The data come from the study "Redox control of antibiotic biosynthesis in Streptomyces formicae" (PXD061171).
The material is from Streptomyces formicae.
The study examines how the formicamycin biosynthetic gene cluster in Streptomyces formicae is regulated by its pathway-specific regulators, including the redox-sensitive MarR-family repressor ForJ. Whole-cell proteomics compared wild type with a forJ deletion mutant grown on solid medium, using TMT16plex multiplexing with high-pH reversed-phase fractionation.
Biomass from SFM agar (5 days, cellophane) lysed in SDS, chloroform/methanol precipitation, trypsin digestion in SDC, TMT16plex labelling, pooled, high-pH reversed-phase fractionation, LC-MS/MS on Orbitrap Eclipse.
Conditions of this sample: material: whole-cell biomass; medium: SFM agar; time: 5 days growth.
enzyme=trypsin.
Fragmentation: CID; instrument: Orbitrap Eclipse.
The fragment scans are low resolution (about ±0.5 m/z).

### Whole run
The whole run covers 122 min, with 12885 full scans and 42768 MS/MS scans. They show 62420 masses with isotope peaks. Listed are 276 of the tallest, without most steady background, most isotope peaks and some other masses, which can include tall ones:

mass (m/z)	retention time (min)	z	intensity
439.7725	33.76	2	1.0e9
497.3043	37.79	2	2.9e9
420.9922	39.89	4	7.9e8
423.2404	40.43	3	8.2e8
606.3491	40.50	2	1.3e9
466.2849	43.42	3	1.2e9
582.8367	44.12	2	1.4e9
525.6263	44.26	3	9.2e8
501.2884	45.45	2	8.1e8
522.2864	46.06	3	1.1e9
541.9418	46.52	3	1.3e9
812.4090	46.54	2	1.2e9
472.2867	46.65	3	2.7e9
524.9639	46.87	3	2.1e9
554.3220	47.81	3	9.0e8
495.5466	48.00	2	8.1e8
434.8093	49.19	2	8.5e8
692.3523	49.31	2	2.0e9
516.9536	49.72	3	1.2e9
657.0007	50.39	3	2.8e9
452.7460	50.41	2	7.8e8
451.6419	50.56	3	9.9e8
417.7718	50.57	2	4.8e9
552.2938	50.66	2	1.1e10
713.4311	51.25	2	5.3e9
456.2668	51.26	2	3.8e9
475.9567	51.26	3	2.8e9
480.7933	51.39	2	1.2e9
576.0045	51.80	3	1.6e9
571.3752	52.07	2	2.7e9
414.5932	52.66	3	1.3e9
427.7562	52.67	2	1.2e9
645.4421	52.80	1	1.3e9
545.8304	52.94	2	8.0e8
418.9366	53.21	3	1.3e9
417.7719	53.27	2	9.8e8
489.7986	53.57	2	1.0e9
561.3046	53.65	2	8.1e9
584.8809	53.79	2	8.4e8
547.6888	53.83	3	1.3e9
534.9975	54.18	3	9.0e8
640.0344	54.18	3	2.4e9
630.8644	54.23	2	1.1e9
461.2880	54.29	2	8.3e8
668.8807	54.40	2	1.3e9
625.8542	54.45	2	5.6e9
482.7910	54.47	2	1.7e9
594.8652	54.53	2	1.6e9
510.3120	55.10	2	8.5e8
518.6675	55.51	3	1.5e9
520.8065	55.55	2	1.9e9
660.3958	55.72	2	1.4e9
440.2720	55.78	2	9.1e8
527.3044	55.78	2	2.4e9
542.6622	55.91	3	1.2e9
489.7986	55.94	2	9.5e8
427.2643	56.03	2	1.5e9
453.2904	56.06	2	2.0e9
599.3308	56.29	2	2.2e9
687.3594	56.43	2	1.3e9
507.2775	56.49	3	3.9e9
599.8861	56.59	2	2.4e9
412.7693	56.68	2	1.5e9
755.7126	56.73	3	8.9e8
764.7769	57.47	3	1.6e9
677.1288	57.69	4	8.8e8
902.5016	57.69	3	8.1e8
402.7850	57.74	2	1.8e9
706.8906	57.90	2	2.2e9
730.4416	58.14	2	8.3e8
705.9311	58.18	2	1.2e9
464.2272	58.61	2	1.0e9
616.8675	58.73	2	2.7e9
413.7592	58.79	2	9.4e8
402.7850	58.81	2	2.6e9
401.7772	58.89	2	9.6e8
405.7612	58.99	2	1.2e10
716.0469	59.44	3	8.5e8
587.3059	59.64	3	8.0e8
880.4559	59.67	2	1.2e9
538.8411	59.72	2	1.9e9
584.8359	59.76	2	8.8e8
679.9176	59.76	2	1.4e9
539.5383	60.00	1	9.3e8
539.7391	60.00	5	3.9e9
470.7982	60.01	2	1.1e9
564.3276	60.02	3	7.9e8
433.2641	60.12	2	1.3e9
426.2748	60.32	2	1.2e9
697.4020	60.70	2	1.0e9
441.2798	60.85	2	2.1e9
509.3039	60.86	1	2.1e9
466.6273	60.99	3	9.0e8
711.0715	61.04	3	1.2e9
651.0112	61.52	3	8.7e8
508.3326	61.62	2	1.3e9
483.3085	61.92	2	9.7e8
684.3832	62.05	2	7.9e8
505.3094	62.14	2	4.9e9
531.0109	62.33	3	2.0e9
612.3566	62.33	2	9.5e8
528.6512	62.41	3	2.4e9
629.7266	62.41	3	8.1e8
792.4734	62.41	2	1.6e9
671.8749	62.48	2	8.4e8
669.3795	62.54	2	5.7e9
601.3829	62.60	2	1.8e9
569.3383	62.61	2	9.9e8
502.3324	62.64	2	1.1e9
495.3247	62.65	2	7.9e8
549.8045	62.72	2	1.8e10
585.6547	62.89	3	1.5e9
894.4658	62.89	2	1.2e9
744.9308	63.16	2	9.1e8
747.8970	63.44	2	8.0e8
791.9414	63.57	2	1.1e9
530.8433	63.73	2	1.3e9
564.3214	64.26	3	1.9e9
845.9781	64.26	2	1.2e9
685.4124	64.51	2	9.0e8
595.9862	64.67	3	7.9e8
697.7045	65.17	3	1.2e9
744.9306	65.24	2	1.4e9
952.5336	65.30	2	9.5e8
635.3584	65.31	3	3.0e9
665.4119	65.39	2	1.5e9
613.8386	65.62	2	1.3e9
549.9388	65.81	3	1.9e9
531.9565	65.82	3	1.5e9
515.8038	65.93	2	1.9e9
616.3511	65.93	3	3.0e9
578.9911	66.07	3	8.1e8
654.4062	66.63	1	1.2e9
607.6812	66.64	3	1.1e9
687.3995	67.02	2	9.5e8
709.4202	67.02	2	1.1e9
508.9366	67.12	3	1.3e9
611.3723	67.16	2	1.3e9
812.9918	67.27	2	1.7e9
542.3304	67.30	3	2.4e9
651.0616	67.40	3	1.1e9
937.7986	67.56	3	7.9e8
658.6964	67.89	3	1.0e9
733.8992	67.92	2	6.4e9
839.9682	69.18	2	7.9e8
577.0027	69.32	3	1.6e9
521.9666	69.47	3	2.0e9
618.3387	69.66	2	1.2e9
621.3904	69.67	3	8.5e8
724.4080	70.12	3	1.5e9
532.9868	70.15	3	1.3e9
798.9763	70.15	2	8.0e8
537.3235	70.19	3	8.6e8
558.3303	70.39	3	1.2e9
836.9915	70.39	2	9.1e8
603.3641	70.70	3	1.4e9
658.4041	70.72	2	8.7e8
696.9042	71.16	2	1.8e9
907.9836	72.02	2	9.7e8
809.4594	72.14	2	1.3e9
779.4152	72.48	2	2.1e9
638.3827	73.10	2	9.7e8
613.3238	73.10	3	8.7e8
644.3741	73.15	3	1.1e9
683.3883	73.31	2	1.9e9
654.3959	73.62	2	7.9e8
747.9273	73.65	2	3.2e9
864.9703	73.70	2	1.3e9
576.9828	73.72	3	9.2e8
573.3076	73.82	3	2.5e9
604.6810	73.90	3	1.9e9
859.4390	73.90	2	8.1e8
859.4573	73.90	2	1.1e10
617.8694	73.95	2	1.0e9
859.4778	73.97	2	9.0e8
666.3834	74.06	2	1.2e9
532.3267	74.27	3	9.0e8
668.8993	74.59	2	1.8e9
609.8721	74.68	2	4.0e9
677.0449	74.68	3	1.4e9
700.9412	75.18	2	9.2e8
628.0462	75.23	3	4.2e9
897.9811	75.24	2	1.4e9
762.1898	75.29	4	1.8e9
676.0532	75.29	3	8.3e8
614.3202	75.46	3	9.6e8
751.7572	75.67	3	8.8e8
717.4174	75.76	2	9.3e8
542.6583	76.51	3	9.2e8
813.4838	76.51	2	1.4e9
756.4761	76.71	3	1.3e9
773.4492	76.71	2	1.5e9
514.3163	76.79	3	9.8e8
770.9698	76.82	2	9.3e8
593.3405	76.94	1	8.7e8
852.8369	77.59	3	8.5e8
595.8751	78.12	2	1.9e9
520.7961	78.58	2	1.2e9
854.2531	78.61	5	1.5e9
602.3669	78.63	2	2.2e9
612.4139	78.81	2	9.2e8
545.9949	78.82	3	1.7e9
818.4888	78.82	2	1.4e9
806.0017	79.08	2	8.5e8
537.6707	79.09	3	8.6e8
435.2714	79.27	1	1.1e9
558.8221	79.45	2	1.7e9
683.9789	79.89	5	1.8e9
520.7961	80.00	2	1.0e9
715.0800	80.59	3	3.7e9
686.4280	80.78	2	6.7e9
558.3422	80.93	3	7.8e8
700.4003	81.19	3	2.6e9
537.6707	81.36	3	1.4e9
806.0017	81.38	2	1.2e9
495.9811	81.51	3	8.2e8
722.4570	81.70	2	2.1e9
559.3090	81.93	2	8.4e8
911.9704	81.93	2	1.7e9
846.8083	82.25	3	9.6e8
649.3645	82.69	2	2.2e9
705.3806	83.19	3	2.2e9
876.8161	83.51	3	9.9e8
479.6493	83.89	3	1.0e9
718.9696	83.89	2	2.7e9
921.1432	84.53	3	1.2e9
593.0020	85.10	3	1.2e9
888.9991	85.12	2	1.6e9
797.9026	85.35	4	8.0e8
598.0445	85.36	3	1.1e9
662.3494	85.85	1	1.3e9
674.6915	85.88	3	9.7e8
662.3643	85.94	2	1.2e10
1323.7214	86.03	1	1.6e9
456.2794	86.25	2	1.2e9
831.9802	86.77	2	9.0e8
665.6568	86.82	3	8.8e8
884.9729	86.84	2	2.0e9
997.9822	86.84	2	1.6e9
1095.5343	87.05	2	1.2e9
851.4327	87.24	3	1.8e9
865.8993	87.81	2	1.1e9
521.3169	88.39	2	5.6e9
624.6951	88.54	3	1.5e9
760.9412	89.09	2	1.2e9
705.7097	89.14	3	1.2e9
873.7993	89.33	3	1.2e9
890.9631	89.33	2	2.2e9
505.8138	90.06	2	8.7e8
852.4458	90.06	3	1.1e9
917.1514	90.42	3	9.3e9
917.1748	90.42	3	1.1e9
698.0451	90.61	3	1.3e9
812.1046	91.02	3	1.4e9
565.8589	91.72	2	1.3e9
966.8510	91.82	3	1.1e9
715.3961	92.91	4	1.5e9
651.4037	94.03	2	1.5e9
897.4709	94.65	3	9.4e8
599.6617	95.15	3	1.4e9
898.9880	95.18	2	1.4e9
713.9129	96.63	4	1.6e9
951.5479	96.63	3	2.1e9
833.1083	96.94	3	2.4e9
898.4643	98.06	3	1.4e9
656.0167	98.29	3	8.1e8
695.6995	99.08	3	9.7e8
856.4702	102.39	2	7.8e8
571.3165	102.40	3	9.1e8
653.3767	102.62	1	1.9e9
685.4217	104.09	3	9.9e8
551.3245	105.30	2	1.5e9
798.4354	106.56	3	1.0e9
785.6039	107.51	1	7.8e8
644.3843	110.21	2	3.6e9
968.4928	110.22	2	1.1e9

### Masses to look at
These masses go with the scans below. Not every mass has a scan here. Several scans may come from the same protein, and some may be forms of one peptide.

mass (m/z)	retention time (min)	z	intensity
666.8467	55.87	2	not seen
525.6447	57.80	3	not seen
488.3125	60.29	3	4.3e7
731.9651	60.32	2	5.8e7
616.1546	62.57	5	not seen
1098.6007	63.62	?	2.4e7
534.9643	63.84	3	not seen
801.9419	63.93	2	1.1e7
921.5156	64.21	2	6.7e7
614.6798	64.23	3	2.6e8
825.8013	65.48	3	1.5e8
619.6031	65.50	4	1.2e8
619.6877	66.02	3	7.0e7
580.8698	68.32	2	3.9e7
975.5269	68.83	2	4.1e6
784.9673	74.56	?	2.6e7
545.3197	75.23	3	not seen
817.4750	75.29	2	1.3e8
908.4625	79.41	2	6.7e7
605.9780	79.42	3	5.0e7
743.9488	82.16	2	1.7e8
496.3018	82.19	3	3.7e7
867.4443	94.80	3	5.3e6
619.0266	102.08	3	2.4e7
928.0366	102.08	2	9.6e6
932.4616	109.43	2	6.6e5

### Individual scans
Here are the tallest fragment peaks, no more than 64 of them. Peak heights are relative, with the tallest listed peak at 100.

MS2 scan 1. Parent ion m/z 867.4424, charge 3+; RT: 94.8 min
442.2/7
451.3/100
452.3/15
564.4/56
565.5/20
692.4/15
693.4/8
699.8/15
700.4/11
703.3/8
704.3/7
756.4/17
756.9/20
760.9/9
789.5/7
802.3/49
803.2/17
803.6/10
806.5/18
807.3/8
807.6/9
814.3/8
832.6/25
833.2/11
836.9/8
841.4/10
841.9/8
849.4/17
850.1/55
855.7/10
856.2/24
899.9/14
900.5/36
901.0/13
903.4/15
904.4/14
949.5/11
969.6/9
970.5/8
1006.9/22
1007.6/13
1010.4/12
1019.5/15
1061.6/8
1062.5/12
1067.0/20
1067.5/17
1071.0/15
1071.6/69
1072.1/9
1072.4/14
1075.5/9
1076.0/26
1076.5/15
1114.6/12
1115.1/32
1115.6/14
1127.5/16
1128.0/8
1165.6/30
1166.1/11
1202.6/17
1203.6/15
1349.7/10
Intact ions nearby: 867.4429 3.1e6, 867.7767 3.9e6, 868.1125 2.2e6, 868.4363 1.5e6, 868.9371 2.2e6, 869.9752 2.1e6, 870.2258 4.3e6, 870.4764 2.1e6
Suggested sequence: [Acetyl]-TQTSENVTWLTQEAYNQLK[TMTpro]
Confidence in the match: 99%
Annotation:
y1 451.3
y2 564.4
y3 692.4
y4 806.5
y5 969.6
y9 2+ 699.8
y10 2+ 756.9
y11 2+ 849.4
y12 2+ 900.5
y13 2+ 949.5
y15 2+ 1071.6
y16 2+ 1115.1
y17 2+ 1165.6
b6 703.3
b7 802.3
b8 903.4
b10 1202.6
b18 2+ 1075.5
y4-NH3 789.5
b4-H2O 442.2
y1 13C 452.3
y2 13C 565.5
y3 13C 693.4
b7 13C 803.2
b10 13C 1203.6

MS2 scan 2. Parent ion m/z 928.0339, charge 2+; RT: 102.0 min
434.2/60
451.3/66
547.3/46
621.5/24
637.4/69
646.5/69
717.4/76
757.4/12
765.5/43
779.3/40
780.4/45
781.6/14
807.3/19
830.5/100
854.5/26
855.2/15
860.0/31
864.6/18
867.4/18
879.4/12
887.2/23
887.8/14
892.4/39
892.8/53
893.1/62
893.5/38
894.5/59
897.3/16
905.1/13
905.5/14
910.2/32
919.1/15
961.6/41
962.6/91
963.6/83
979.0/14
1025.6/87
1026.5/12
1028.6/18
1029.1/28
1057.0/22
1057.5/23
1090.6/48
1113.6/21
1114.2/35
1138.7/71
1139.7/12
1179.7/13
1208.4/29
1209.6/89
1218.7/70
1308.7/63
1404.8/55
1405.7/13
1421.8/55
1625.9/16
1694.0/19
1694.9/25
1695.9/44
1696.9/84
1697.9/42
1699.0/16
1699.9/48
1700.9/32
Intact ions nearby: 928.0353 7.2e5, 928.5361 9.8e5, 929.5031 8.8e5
Suggested sequence: [TMTpro]-EIVALMEQWK[TMTpro]
Confidence in the match: 99%
Annotation:
y1 451.3
y2 637.4
y3 765.5
y4 894.5
y5 1025.6
y6 1138.7
y7 1209.6
y8 1308.7
y9 1421.8
b1 434.2
b2 547.3
b3 646.5
b4 717.4
b5 830.5
b6 961.6
b7 1090.6
b8 1218.7
b9 1404.8
p-H2O 2+ 919.1
y5 13C 1026.5
y6 13C 1139.7
b9 13C 1405.7

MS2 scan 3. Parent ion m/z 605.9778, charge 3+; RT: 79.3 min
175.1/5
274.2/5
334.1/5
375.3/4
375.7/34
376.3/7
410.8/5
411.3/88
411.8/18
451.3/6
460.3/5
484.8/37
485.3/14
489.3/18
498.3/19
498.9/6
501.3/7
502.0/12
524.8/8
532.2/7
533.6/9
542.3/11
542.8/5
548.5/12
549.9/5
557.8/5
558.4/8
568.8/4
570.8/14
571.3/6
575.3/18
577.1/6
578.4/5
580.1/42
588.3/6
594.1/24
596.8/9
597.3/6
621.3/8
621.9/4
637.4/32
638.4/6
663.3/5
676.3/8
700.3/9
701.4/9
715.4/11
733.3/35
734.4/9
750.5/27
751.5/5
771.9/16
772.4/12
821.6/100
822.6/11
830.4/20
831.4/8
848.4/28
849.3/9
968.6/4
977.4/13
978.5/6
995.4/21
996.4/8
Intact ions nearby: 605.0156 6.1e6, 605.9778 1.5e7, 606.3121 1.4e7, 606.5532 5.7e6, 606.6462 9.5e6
Suggested sequence: [TMTpro]-FGGALAFDGTDDAVR
Confidence in the match: 99%
Annotation:
y1 175.1
y2 274.2
y4 460.3
y5 575.3
y6 676.3
y7 733.3
y8 848.4
y9 995.4
y9 2+ 498.3
b4 637.4
b5 750.5
b5 2+ 375.7
b6 2+ 411.3
b7 968.6
b7 2+ 484.8
b8 2+ 542.3
b9 2+ 570.8
b10 2+ 621.3
b13 2+ 771.9
y5-NH3 558.4
y7-H2O 715.4
y8-H2O 830.4
y9-H2O 977.4
y9-H2O 2+ 489.3
y10-H2O 2+ 524.8
y10 2+ or b8-H2O 2+ 533.6
b14 2+ or b6 821.6
b4 13C 638.4
y7 13C 734.4
b5 13C 751.5
y8-H2O 13C 831.4
y8 13C 849.3
y9 13C 996.4

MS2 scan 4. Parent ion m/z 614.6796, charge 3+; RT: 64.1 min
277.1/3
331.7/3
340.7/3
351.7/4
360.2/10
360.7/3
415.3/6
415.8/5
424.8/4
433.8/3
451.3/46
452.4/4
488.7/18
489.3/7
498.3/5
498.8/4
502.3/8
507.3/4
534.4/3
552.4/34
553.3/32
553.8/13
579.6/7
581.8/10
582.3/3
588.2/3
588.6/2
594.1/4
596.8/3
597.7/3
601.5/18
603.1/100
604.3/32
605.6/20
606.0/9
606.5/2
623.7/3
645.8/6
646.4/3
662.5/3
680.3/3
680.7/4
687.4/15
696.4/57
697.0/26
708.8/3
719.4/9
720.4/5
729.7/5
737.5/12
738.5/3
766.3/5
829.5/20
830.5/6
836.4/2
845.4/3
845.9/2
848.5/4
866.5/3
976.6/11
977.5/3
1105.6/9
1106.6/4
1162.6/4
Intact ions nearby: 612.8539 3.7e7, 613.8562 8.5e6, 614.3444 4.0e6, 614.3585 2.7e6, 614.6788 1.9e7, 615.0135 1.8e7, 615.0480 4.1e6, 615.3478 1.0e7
Suggested sequence: [TMTpro]-LGEPQFEGQTK[TMTpro]
Confidence in the match: 99%
Annotation:
y1 451.3
y2 552.4
y4 737.5
y5 866.5
y5 2+ 433.8
y6 2+ 507.3
b3 604.3
b5 829.5
b5 2+ 415.3
b6 976.6
b6 2+ 488.7
b7 1105.6
b8 1162.6
b8 2+ 581.8
b9 2+ 645.8
b10 2+ 696.4
y2-H2O 534.4
y3-H2O 662.5
y4-H2O 719.4
y5-H2O 848.5
b10-H2O 2+ 687.4
y1 13C 452.4
y4 13C 738.5
b5 13C 830.5
b6 13C 977.5
b7 13C 1106.6

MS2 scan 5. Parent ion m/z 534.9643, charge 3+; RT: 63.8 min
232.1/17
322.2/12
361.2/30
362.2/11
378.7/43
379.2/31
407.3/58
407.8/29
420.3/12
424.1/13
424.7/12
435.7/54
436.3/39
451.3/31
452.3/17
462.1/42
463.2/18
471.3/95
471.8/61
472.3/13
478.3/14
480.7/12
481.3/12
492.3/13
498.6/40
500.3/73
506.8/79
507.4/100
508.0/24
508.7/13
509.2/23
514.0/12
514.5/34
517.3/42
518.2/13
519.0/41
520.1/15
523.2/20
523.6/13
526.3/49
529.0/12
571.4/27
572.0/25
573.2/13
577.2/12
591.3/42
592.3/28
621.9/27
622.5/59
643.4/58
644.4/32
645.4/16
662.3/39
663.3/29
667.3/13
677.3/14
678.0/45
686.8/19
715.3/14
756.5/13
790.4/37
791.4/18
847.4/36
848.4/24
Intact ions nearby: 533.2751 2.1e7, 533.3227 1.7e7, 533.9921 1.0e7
Suggested sequence: [TMTpro]-PAAVLGGAAETEGR
Confidence in the match: 99%
Annotation:
y2 232.1
y3 361.2
y4 462.1
y5 591.3
y6 662.3
y8 790.4
y9 847.4
y9 2+ 424.1
y10 2+ 480.7
b4 643.4
b5 756.5
b7 2+ 435.7
b8 2+ 471.3
b9 2+ 506.8
b10 2+ 571.4
b11 2+ 621.9
y5-H2O 573.2
b3-H2O 526.3
b12-H2O 2+ 677.3
b13 2+ or y7-H2O 715.3
p-H2O 3+ 529.0
y4 13C 463.2
b4 13C 644.4
y8 13C 791.4
y9 13C 848.4

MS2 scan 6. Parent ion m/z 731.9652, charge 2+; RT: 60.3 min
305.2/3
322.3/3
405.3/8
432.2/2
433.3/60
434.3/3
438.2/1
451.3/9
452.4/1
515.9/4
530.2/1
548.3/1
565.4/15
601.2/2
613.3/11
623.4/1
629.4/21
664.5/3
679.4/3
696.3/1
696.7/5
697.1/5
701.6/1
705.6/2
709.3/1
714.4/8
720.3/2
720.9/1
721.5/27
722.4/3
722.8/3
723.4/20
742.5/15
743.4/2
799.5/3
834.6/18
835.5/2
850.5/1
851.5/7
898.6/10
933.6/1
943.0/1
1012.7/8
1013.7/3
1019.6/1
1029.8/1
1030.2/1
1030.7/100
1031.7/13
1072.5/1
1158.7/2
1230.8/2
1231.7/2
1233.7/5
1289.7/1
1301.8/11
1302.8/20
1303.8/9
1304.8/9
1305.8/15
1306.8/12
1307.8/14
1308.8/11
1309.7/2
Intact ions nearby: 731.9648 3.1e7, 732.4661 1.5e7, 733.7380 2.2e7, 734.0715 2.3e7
Suggested sequence: [TMTpro]-QPVIGVNK[TMTpro]
Confidence in the match: 99%
Annotation:
y1 451.3
y2 565.4
y3 664.5
y4 721.5
y5 834.6
y7 1030.7
y7 2+ 515.9
b1 433.3
b3 629.4
b4 742.5
b5 799.5
b6 898.6
b7 1012.7
a1 405.3
y1 13C 452.4
y4 13C 722.4
b4 13C 743.4
y5 13C 835.5
y7 13C 1031.7

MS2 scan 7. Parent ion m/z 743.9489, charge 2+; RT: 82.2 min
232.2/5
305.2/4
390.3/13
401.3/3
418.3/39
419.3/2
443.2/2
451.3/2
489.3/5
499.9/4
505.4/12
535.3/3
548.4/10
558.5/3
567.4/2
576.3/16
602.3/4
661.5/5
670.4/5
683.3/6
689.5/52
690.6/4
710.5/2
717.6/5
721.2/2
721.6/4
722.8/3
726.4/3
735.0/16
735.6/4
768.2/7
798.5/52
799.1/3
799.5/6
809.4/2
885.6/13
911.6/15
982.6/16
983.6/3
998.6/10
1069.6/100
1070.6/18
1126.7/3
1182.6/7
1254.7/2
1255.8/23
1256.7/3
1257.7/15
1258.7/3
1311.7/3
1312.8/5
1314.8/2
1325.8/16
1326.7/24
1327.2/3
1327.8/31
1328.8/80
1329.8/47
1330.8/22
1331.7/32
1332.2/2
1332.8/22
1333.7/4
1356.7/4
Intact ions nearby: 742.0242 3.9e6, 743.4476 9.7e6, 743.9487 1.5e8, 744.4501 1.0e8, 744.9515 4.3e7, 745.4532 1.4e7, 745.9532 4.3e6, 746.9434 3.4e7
Suggested sequence: [TMTpro]-ISALPVLAGEGR
Confidence in the match: 99%
Annotation:
y2 232.2
y5 489.3
y6 602.3
y8 798.5
y9 911.6
y10 982.6
y11 1069.6
y11 2+ 535.3
b1 418.3
b2 505.4
b3 576.3
b4 689.5
b6 885.6
b7 998.6
b9 1126.7
b10 1255.8
b11 1312.8
y4-NH3 401.3
y7-H2O 683.3
b3-H2O 558.5
a1 390.3
a3 548.4
a4 661.5
p-H2O 2+ 735.0
b1 13C 419.3
b4 13C 690.6
y10 13C 983.6
y11 13C 1070.6
b10 13C 1256.7

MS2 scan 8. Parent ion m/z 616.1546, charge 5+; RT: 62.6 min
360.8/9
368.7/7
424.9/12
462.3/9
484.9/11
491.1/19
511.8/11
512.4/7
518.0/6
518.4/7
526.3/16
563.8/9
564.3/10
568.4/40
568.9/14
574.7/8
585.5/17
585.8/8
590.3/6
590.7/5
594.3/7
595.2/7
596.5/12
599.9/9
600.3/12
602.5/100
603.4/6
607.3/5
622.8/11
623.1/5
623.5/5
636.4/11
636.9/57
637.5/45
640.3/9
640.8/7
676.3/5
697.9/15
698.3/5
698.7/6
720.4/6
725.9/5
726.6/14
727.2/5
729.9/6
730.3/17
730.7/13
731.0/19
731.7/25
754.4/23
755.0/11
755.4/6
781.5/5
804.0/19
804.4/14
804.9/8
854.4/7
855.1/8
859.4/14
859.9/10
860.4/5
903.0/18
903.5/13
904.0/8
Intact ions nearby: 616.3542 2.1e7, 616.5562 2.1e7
Suggested sequence: [TMTpro]-K[TMTpro]GEVIHPTVIDVEAEDK[TMTpro]ER
Confidence in the match: 99%
Annotation:
y9 2+ 697.9
y10 2+ 754.4
y11 2+ 804.0
y12 2+ 854.4
y13 2+ 903.0
y13 3+ 602.5
b3 2+ 462.3
b4 2+ 511.8
b5 2+ 568.4
b6 2+ 636.9

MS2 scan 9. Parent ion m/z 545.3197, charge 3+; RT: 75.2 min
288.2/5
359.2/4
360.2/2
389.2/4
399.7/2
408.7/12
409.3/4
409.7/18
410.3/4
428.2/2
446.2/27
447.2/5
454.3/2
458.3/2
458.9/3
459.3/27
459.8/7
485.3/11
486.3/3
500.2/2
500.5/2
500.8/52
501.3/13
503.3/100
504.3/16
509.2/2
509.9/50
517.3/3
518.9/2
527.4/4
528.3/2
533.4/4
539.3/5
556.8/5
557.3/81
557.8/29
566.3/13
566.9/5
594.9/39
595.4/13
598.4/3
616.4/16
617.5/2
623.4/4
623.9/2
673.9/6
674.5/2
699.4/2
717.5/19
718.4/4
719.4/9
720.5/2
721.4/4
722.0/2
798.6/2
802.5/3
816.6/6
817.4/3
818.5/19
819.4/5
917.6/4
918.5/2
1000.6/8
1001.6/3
Suggested sequence: [TMTpro]-VEEGVVTLGGTIR
Confidence in the match: 99%
Annotation:
y2 288.2
y3 389.2
y4 446.2
y5 503.3
y6 616.4
y7 717.5
y7 2+ 359.2
y8 816.6
y8 2+ 408.7
b2 533.4
b4 719.4
b5 818.5
b5 2+ 409.7
b6 917.6
b6 2+ 459.3
b7 2+ 509.9
b8 2+ 566.3
b9 2+ 594.9
b10 2+ 623.4
b11 2+ 673.9
y4-H2O 428.2
y5-H2O 485.3
y6-H2O 598.4
y7-H2O 699.4
b7-H2O 1000.6
b7-H2O 2+ 500.8
b8-H2O 2+ 557.3
y4 13C 447.2
y5 13C 504.3
y6 13C 617.5
y7 13C 718.4
b4 13C 720.5
y8 13C 817.4
b5 13C 819.4
b6 13C 918.5
b7-H2O 13C 1001.6

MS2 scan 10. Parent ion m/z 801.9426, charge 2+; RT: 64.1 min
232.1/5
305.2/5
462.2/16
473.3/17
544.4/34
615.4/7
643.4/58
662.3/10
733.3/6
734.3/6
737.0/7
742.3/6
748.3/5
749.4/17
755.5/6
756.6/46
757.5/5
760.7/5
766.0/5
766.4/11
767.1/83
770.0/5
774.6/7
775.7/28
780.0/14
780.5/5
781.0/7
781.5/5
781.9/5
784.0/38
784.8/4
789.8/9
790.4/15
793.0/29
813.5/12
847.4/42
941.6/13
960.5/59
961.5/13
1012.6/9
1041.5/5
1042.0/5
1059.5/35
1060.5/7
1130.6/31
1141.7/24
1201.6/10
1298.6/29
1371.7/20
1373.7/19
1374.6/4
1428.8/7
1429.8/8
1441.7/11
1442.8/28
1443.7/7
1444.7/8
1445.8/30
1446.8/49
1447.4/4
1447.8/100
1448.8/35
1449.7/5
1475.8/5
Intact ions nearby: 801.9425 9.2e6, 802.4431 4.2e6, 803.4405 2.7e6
Same neutral mass as scan 5, at another charge and at about the same time. Shared peaks include that scan's b4, b5, y2, y4, y6, y8 and y9.
Suggested sequence: [TMTpro]-PAAVLGGAAETEGR
Confidence in the match: 99%
Annotation:
y2 232.1
y4 462.2
y6 662.3
y7 733.3
y8 790.4
y9 847.4
y10 960.5
y11 1059.5
y12 1130.6
y13 1201.6
b2 473.3
b3 544.4
b4 643.4
b5 756.6
b6 813.5
b8 941.6
b9 1012.6
b10 1141.7
b12 1371.7
b13 1428.8
y11-H2O 1041.5
a4 615.4
p-H2O 2+ 793.0
b5 13C 757.5
y10 13C 961.5
y11 13C 1060.5

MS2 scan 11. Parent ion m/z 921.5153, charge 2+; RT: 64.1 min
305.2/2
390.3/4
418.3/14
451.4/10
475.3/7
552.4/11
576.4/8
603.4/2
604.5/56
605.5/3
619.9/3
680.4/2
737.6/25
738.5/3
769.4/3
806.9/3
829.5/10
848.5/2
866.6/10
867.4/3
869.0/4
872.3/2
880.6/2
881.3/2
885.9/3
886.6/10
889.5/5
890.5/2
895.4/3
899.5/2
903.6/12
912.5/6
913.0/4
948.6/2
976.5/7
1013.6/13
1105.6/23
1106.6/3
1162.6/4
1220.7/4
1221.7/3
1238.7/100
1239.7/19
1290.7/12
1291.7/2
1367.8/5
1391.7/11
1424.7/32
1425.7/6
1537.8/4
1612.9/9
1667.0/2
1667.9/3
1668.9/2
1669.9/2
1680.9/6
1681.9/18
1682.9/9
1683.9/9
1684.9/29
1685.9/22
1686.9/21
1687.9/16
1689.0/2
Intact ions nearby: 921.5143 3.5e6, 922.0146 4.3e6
Same neutral mass as scan 4, in a different charge state and at about the same time. The peaks in common include that scan's b5, b6, b7, b8, y1, y2, y4 and y5.
Suggested sequence: [TMTpro]-LGEPQFEGQTK[TMTpro]
Confidence in the match: 99%
Annotation:
y1 451.4
y2 552.4
y3 680.4
y4 737.6
y5 866.6
y6 1013.6
y8 1238.7
y8 2+ 619.9
y9 1367.8
y10 1424.7
b1 418.3
b2 475.3
b3 604.5
b5 829.5
b6 976.5
b7 1105.6
b8 1162.6
b9 1290.7
b10 1391.7
y5-H2O 848.5
y8-H2O 1220.7
a1 390.3
a3 576.4
a6 948.6
p-H2O 2+ 912.5
b3 13C 605.5
y4 13C 738.5
y5 13C 867.4
b7 13C 1106.6
y8 13C 1239.7
b9 13C 1291.7
y10 13C 1425.7

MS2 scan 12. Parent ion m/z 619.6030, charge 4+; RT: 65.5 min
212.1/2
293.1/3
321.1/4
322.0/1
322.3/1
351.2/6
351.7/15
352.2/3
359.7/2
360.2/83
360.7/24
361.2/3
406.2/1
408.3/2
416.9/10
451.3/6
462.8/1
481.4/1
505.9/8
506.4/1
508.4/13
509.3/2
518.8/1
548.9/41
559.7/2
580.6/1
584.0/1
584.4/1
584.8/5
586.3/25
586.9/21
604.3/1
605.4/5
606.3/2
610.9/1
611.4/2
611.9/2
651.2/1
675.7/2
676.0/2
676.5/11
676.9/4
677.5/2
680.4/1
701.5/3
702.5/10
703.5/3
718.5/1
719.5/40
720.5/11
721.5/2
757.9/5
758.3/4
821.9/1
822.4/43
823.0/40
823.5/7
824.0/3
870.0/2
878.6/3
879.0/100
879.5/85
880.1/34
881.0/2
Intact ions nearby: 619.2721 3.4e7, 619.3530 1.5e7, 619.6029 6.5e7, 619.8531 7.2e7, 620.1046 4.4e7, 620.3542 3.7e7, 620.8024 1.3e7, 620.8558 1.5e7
Suggested sequence: [TMTpro]-K[TMTpro]IGEDAEYELPNGK[TMTpro]
Confidence in the match: 99%
Annotation:
y1 451.3
y2 508.4
y4 719.5
y4 2+ 360.2
b7 2+ 676.5
b8 2+ 757.9
b9 2+ 822.4
b10 2+ 879.0
y3-NH3 605.4
y4-H2O 701.5
y4-NH3 702.5
y5 2+ or b2-H2O 2+ 416.9
y2 13C 509.3
y3-NH3 13C 606.3
y4-NH3 13C 703.5

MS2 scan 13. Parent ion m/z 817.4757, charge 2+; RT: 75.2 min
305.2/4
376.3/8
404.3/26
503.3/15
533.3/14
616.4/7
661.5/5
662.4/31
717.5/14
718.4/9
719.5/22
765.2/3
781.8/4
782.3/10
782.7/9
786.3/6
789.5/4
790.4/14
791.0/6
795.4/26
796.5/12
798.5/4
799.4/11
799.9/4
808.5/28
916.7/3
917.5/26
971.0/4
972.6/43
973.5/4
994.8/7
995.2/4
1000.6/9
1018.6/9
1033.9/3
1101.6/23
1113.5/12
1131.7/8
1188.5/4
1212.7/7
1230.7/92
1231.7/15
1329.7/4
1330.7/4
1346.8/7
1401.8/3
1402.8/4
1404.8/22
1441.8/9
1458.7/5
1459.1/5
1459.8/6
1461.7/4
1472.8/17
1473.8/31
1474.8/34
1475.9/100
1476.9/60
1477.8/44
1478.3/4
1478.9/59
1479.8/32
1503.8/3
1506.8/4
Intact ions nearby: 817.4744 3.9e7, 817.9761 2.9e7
The same neutral mass as scan 9, at another charge and at about the same time. Recurring here: that scan's b2, b4, b6, y5, y6 and y7.
Suggested sequence: [TMTpro]-VEEGVVTLGGTIR
Confidence in the match: 99%
Annotation:
y5 503.3
y6 616.4
y7 717.5
y10 972.6
y11 1101.6
y12 1230.7
b1 404.3
b2 533.3
b3 662.4
b4 719.5
b6 917.5
b7 1018.6
b8 1131.7
b9 1188.5
b11 1346.8
b12 1459.8
y8-H2O 798.5
y8-NH3 799.4
y12-H2O 1212.7
b7-H2O 1000.6
b8-H2O 1113.5
b12-H2O 1441.8
a1 376.3
a5 790.4
p-H2O 2+ 808.5
y10 13C 973.5
y12 13C 1231.7

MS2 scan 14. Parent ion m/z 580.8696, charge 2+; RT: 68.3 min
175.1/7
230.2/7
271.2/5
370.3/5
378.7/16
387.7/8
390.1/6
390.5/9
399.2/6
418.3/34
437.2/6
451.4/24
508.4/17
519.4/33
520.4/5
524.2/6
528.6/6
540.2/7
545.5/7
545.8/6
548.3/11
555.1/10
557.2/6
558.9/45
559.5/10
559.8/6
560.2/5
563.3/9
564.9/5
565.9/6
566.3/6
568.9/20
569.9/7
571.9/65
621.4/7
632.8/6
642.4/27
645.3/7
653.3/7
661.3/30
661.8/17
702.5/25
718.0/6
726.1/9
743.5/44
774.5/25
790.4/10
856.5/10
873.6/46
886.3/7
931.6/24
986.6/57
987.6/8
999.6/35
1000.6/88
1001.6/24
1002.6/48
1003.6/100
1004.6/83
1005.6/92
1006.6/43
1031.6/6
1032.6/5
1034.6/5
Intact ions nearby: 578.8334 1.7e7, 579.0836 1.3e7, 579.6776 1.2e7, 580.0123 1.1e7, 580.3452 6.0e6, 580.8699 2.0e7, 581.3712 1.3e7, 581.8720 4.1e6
Suggested sequence: [TMTpro]-LTPSAVLR
Confidence in the match: 99%
Annotation:
y1 175.1
y5 545.5
y6 642.4
y7 743.5
b1 418.3
b2 519.4
b5 774.5
b6 873.6
b7 986.6
y2-NH3 271.2
y3-NH3 370.3
a1 390.5
p-H2O 2+ 571.9
b2 13C 520.4
b7 13C 987.6

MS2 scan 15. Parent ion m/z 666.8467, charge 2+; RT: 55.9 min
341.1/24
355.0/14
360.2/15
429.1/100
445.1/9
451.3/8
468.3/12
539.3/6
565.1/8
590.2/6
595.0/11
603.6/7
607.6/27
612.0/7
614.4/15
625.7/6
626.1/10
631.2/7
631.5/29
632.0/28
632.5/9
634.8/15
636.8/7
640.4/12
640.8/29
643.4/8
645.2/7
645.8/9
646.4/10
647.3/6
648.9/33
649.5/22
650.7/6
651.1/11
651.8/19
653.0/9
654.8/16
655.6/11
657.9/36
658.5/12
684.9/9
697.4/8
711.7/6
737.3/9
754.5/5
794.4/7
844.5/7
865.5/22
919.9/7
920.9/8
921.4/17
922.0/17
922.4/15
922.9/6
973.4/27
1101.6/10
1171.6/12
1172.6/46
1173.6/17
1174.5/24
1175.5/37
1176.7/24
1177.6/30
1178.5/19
Suggested sequence: [TMTpro]-YASAFEQGR
Confidence in the match: 90%
Annotation:
y3 360.2
y7 794.4
y8 865.5
b1 468.3
b2 539.3
b3 626.1
b4 697.4
b5 844.5
b6 973.4
b7 1101.6
p-H2O 2+ 657.9

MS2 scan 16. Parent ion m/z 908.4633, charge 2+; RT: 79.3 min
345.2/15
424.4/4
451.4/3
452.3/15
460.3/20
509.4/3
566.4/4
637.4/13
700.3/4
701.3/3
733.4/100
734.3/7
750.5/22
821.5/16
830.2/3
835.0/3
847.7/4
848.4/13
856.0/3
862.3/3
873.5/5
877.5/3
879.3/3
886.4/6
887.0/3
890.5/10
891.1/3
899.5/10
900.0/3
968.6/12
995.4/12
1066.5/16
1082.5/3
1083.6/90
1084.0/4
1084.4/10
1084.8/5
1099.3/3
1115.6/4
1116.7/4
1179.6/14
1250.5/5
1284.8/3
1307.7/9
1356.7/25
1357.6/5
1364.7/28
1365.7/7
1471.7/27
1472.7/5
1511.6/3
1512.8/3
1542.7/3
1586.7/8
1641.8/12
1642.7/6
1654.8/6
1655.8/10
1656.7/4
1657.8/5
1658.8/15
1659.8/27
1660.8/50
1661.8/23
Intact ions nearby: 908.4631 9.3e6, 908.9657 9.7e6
Same neutral mass as scan 3, at another charge and at about the same time. Shared peaks include scan 3's b4, b5, b7, y4, y7, y8 and y9.
Suggested sequence: [TMTpro]-FGGALAFDGTDDAVR
Confidence in the match: 99%
Annotation:
y3 345.2
y4 460.3
y7 733.4
y8 848.4
y9 995.4
y10 1066.5
y11 1179.6
y12 1250.5
y13 1307.7
y14 1364.7
b1 452.3
b2 509.4
b3 566.4
b4 637.4
b5 750.5
b6 821.5
b7 968.6
b8 1083.6
b11 1356.7
b12 1471.7
b13 1542.7
b14 1641.8
a1 424.4
p-H2O 2+ 899.5
y7 13C 734.3
b11 13C 1357.6
y14 13C 1365.7
b12 13C 1472.7
b14 13C 1642.7

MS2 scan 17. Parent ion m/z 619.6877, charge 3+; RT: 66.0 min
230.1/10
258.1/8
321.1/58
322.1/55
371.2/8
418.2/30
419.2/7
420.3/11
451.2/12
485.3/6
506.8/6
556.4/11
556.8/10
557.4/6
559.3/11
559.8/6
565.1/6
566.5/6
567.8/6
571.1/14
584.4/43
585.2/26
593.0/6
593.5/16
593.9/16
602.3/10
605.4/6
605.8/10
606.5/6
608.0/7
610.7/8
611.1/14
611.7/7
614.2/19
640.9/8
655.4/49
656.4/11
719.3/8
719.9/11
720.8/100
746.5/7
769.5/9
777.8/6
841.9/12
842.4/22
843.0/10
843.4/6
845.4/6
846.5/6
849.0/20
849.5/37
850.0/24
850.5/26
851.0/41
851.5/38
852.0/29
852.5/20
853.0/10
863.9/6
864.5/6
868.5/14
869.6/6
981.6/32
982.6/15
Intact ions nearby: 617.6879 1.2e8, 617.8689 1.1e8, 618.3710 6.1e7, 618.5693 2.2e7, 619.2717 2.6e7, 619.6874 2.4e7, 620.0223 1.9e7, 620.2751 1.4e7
Suggested sequence: [TMTpro]-DRPLIIVVNDNER
Confidence in the match: 95%
Annotation:
y3 418.2
y6 746.5
y7 845.4
y10 2+ 593.0
y12 2+ 719.9
b1 420.3
b6 2+ 506.8
b7 2+ 556.4
b8 2+ 605.8
b10 2+ 720.8
b12 2+ 842.4
b2-NH3 559.3
b3-H2O 655.4
y3 13C 419.2
b3-H2O 13C 656.4

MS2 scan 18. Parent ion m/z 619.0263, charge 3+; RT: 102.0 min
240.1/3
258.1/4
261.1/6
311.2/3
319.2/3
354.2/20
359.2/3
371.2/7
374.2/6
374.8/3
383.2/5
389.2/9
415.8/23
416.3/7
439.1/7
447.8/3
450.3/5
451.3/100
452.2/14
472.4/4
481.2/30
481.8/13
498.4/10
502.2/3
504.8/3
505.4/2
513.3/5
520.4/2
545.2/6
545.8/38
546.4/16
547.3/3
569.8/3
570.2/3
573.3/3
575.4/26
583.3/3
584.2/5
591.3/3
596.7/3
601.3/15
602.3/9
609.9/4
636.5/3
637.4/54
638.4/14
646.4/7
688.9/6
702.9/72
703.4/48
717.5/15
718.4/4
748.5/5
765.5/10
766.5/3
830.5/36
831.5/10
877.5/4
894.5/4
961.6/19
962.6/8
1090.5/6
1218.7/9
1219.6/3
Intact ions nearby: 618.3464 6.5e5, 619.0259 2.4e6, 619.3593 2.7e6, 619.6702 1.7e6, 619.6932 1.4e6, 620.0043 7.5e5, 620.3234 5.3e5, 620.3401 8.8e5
The same neutral mass as scan 2, in a different charge state and at about the same time. The peaks in common include that scan's b5, b6, b7, b8, y1, y2, y3 and y4.
Suggested sequence: [TMTpro]-EIVALMEQWK[TMTpro]
Confidence in the match: 99%
Annotation:
y1 451.3
y2 637.4
y2 2+ 319.2
y3 765.5
y3 2+ 383.2
y4 894.5
y4 2+ 447.8
y5 2+ 513.3
y6 2+ 569.8
b3 646.4
b4 717.5
b5 830.5
b5 2+ 415.8
b6 961.6
b6 2+ 481.2
b7 1090.5
b7 2+ 545.8
b8 1218.7
b8 2+ 609.9
b9 2+ 702.9
y3-NH3 748.5
y4-NH3 877.5
b6-H2O 2+ 472.4
b8-H2O 2+ or b8-NH3 2+ 601.3
y1 13C 452.2
y2 13C 638.4
b4 13C 718.4
y3 13C 766.5
b5 13C 831.5
b6 13C 962.6
b8 13C 1219.6

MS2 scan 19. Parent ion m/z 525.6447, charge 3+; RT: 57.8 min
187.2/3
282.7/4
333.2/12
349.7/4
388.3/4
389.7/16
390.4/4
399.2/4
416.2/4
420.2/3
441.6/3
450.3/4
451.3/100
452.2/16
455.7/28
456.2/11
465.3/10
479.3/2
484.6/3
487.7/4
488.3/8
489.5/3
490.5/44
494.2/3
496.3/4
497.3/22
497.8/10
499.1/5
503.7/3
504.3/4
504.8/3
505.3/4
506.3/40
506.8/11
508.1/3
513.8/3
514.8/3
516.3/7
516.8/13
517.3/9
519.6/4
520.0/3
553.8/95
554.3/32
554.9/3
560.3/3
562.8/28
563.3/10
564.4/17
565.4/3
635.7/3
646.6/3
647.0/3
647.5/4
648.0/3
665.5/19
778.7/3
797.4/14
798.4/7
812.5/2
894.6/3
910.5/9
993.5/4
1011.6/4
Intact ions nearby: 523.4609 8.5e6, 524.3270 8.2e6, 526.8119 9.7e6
Suggested sequence: [TMTpro]-TGTTSGTTLK[TMTpro]
Confidence in the match: 90%
Annotation:
y1 451.3
y2 564.4
y3 665.5
b9 2+ 562.8
b9-H2O 2+ 553.8
y3 2+ or b4 2+ 333.2
b7 2+ or y6 2+ 455.7
b8-H2O 2+ or y7-H2O 2+ 497.3
b8 2+ or y7 2+ 506.3
b7 or y6 910.5
y1 13C 452.2
y2 13C 565.4

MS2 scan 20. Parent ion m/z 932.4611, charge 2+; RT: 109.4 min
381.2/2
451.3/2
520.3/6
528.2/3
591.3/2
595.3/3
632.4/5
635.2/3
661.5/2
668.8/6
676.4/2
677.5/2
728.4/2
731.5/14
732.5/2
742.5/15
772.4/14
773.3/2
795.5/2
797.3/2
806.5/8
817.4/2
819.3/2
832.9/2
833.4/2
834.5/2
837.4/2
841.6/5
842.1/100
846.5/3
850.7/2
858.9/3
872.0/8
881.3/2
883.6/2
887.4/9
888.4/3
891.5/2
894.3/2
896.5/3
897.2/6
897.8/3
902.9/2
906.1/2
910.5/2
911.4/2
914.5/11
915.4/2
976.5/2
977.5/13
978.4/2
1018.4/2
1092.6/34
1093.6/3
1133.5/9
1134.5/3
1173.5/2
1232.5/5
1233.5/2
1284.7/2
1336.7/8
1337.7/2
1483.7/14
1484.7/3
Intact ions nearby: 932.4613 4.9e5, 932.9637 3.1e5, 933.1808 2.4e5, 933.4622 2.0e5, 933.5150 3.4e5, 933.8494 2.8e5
Suggested sequence: [TMTpro]-DLVVDMDPFFQAY
Confidence in the match: 99%
Annotation:
y3 381.2
y4 528.2
y6 772.4
y7 887.4
y8 1018.4
y9 1133.5
y10 1232.5
b3 632.4
b4 731.5
b5 846.5
b6 977.5
b7 1092.6
b9 1336.7
b10 1483.7
b4 13C 732.5
y6 13C 773.3
y7 13C 888.4
b6 13C 978.4
b7 13C 1093.6
y9 13C 1134.5
y10 13C 1233.5
b9 13C 1337.7
b10 13C 1484.7

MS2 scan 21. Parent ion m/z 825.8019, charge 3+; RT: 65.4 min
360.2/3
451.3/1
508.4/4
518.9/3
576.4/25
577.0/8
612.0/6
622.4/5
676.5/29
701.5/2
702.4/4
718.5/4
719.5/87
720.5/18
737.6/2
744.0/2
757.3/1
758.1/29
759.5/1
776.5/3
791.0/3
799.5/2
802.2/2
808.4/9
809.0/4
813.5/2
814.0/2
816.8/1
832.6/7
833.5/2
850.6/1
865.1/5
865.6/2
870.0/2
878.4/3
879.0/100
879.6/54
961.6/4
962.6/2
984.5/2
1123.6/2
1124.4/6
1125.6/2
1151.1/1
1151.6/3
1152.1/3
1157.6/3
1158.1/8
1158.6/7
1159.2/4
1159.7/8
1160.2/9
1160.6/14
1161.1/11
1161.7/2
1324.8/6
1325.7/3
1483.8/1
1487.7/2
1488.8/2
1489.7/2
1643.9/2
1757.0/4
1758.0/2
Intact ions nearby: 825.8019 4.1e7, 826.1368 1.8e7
Same neutral mass as scan 12, in a different charge state and at about the same time. The peaks in common include scan 12's b7 2+, b8 2+, b10 2+, y1, y2, y4 and y4 2+.
Suggested sequence: [TMTpro]-K[TMTpro]IGEDAEYELPNGK[TMTpro]
Confidence in the match: 99%
Annotation:
y1 451.3
y2 508.4
y3 622.4
y4 719.5
y4 2+ 360.2
y5 832.6
y6 961.6
y9 1324.8
b1 737.6
b2 850.6
b4 2+ 518.9
b5 1151.6
b5 2+ 576.4
b6 2+ 612.0
b7 2+ 676.5
b8 2+ 758.1
b9 1643.9
b10 1757.0
b10 2+ 879.0
b12 2+ 984.5
y4-H2O 701.5
y4-NH3 702.4
y5 13C 833.5
y6 13C 962.6
y9 13C 1325.7
b10 13C 1758.0

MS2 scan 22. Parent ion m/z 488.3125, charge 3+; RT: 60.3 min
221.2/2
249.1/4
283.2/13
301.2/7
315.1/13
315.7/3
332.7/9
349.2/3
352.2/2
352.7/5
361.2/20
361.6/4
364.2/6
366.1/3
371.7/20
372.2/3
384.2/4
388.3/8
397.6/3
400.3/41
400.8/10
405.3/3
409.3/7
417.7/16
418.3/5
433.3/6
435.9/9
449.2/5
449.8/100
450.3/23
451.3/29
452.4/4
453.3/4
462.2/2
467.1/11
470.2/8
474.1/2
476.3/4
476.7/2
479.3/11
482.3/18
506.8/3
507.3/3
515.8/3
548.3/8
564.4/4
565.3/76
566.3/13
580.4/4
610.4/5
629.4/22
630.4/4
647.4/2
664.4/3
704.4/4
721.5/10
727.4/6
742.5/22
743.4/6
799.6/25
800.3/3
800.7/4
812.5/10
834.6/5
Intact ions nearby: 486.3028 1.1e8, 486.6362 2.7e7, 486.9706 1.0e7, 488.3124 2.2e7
The same neutral mass as scan 6, at another charge and at about the same time. Shared peaks include scan 6's b4, b5, y1, y2, y3, y4, y5 and y7 2+.
Suggested sequence: [TMTpro]-QPVIGVNK[TMTpro]
Confidence in the match: 99%
Annotation:
y1 451.3
y2 565.3
y2 2+ 283.2
y3 664.4
y4 721.5
y4 2+ 361.2
y5 834.6
y5 2+ 417.7
y7 2+ 515.8
b1 433.3
b3 629.4
b4 742.5
b4 2+ 371.7
b5 799.6
b5 2+ 400.3
b6 2+ 449.8
y2-NH3 548.3
y3-NH3 647.4
a1 405.3
p-H2O 3+ 482.3
y1 13C 452.4
y2 13C 566.3
b3 13C 630.4
b4 13C 743.4

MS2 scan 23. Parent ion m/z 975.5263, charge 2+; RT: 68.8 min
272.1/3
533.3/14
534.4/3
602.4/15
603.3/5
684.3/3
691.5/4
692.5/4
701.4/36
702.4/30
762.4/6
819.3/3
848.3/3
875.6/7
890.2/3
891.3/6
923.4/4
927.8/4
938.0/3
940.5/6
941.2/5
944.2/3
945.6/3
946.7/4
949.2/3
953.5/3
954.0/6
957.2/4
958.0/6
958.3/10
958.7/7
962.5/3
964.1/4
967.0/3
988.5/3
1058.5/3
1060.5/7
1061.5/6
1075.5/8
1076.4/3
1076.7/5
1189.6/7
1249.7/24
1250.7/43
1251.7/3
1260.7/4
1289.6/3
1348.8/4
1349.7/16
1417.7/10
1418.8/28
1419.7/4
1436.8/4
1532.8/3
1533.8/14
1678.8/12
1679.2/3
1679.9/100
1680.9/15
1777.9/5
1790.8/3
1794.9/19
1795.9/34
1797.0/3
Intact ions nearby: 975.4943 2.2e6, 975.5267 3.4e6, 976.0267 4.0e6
Suggested sequence: [TMTpro]-LDGTALSTADVPGSVSR
Confidence in the match: 99%
Annotation:
y6 602.4
y7 701.4
y10 988.5
y11 1075.5
y15 1417.7
y16 1532.8
b2 533.3
b4 691.5
b5 762.4
b6 875.6
b7 962.5
b10 1249.7
b11 1348.8
y7-NH3 684.3
y11-NH3 1058.5
b2 13C 534.4
y6 13C 603.3
y11 13C 1076.4

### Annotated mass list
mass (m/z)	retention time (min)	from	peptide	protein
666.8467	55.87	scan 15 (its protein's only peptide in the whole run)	[TMTpro]-YASAFEQGR	Signal transduction response regulator / Disease resistance domain-containing protein (A0A291QGM9) (rests on one peptide)
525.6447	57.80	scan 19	[TMTpro]-TGTTSGTTLK[TMTpro]	Serine/threonine protein kinase (A0A291QBX3)
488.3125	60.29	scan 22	[TMTpro]-QPVIGVNK[TMTpro]	methylmalonyl-CoA mutase (A0A291Q1Q7)
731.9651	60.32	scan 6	[TMTpro]-QPVIGVNK[TMTpro]	methylmalonyl-CoA mutase (A0A291Q1Q7)
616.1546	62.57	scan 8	[TMTpro]-K[TMTpro]GEVIHPTVIDVEAEDK[TMTpro]ER	gyrB
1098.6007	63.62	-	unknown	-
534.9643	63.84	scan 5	[TMTpro]-PAAVLGGAAETEGR	exo-alpha-sialidase (A0A291QJD6)
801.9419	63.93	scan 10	[TMTpro]-PAAVLGGAAETEGR	exo-alpha-sialidase (A0A291QJD6)
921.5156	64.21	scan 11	[TMTpro]-LGEPQFEGQTK[TMTpro]	gyrB
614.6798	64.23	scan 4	[TMTpro]-LGEPQFEGQTK[TMTpro]	gyrB
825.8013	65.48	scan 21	[TMTpro]-K[TMTpro]IGEDAEYELPNGK[TMTpro]	greA
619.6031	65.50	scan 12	[TMTpro]-K[TMTpro]IGEDAEYELPNGK[TMTpro]	greA
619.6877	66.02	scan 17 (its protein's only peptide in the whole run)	[TMTpro]-DRPLIIVVNDNER	dxs (rests on one peptide)
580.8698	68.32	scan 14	[TMTpro]-LTPSAVLR	Serine/threonine protein kinase (A0A291QBX3)
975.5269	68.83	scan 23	[TMTpro]-LDGTALSTADVPGSVSR	exo-alpha-sialidase (A0A291QJD6)
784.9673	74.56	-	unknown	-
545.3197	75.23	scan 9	[TMTpro]-VEEGVVTLGGTIR	Inosine-5'-monophosphate dehydrogenase (A0A291QM24)
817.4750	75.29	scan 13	[TMTpro]-VEEGVVTLGGTIR	Inosine-5'-monophosphate dehydrogenase (A0A291QM24)
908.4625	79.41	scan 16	[TMTpro]-FGGALAFDGTDDAVR	exo-alpha-sialidase (A0A291QJD6)
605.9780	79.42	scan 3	[TMTpro]-FGGALAFDGTDDAVR	exo-alpha-sialidase (A0A291QJD6)
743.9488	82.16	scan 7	[TMTpro]-ISALPVLAGEGR	Inosine-5'-monophosphate dehydrogenase (A0A291QM24)
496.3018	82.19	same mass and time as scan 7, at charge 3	[TMTpro]-ISALPVLAGEGR	Inosine-5'-monophosphate dehydrogenase (A0A291QM24)
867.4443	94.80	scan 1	[Acetyl]-TQTSENVTWLTQEAYNQLK[TMTpro]	greA
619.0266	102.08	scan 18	[TMTpro]-EIVALMEQWK[TMTpro]	Inosine-5'-monophosphate dehydrogenase (A0A291QM24)
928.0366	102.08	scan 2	[TMTpro]-EIVALMEQWK[TMTpro]	Inosine-5'-monophosphate dehydrogenase (A0A291QM24)
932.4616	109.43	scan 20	[TMTpro]-DLVVDMDPFFQAY	Fumarate reductase iron-sulfur subunit (A0A291QEN2)

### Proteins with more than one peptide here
- Scans 1, 12 and 21: 2 peptides of Transcription elongation factor GreA (greA, A0A291QE87). These scans cover residues 2-20 and 138-151 of its 165 residues.
- Scans 2, 7, 9, 13 and 18: 3 peptides of Inosine-5'-monophosphate dehydrogenase (KY5_7548, A0A291QM24). These scans cover residues 27-48 and 172-184 of its 224 residues.
- Scans 3, 5, 10, 16 and 23: 3 peptides of exo-alpha-sialidase (KY5_6912c, A0A291QJD6). These scans cover residues 418-446 and 546-562 of its 626 residues.
- Scans 4, 8 and 11: 2 peptides of DNA gyrase subunit B (gyrB, A0A291QCA5). These scans cover residues 279-297 and 376-386 of its 688 residues.
- Scans 14 and 19: 2 peptides of Serine/threonine protein kinase (KY5_4050, A0A291QBX3). These scans cover residues 193-200 and 518-527 of its 571 residues.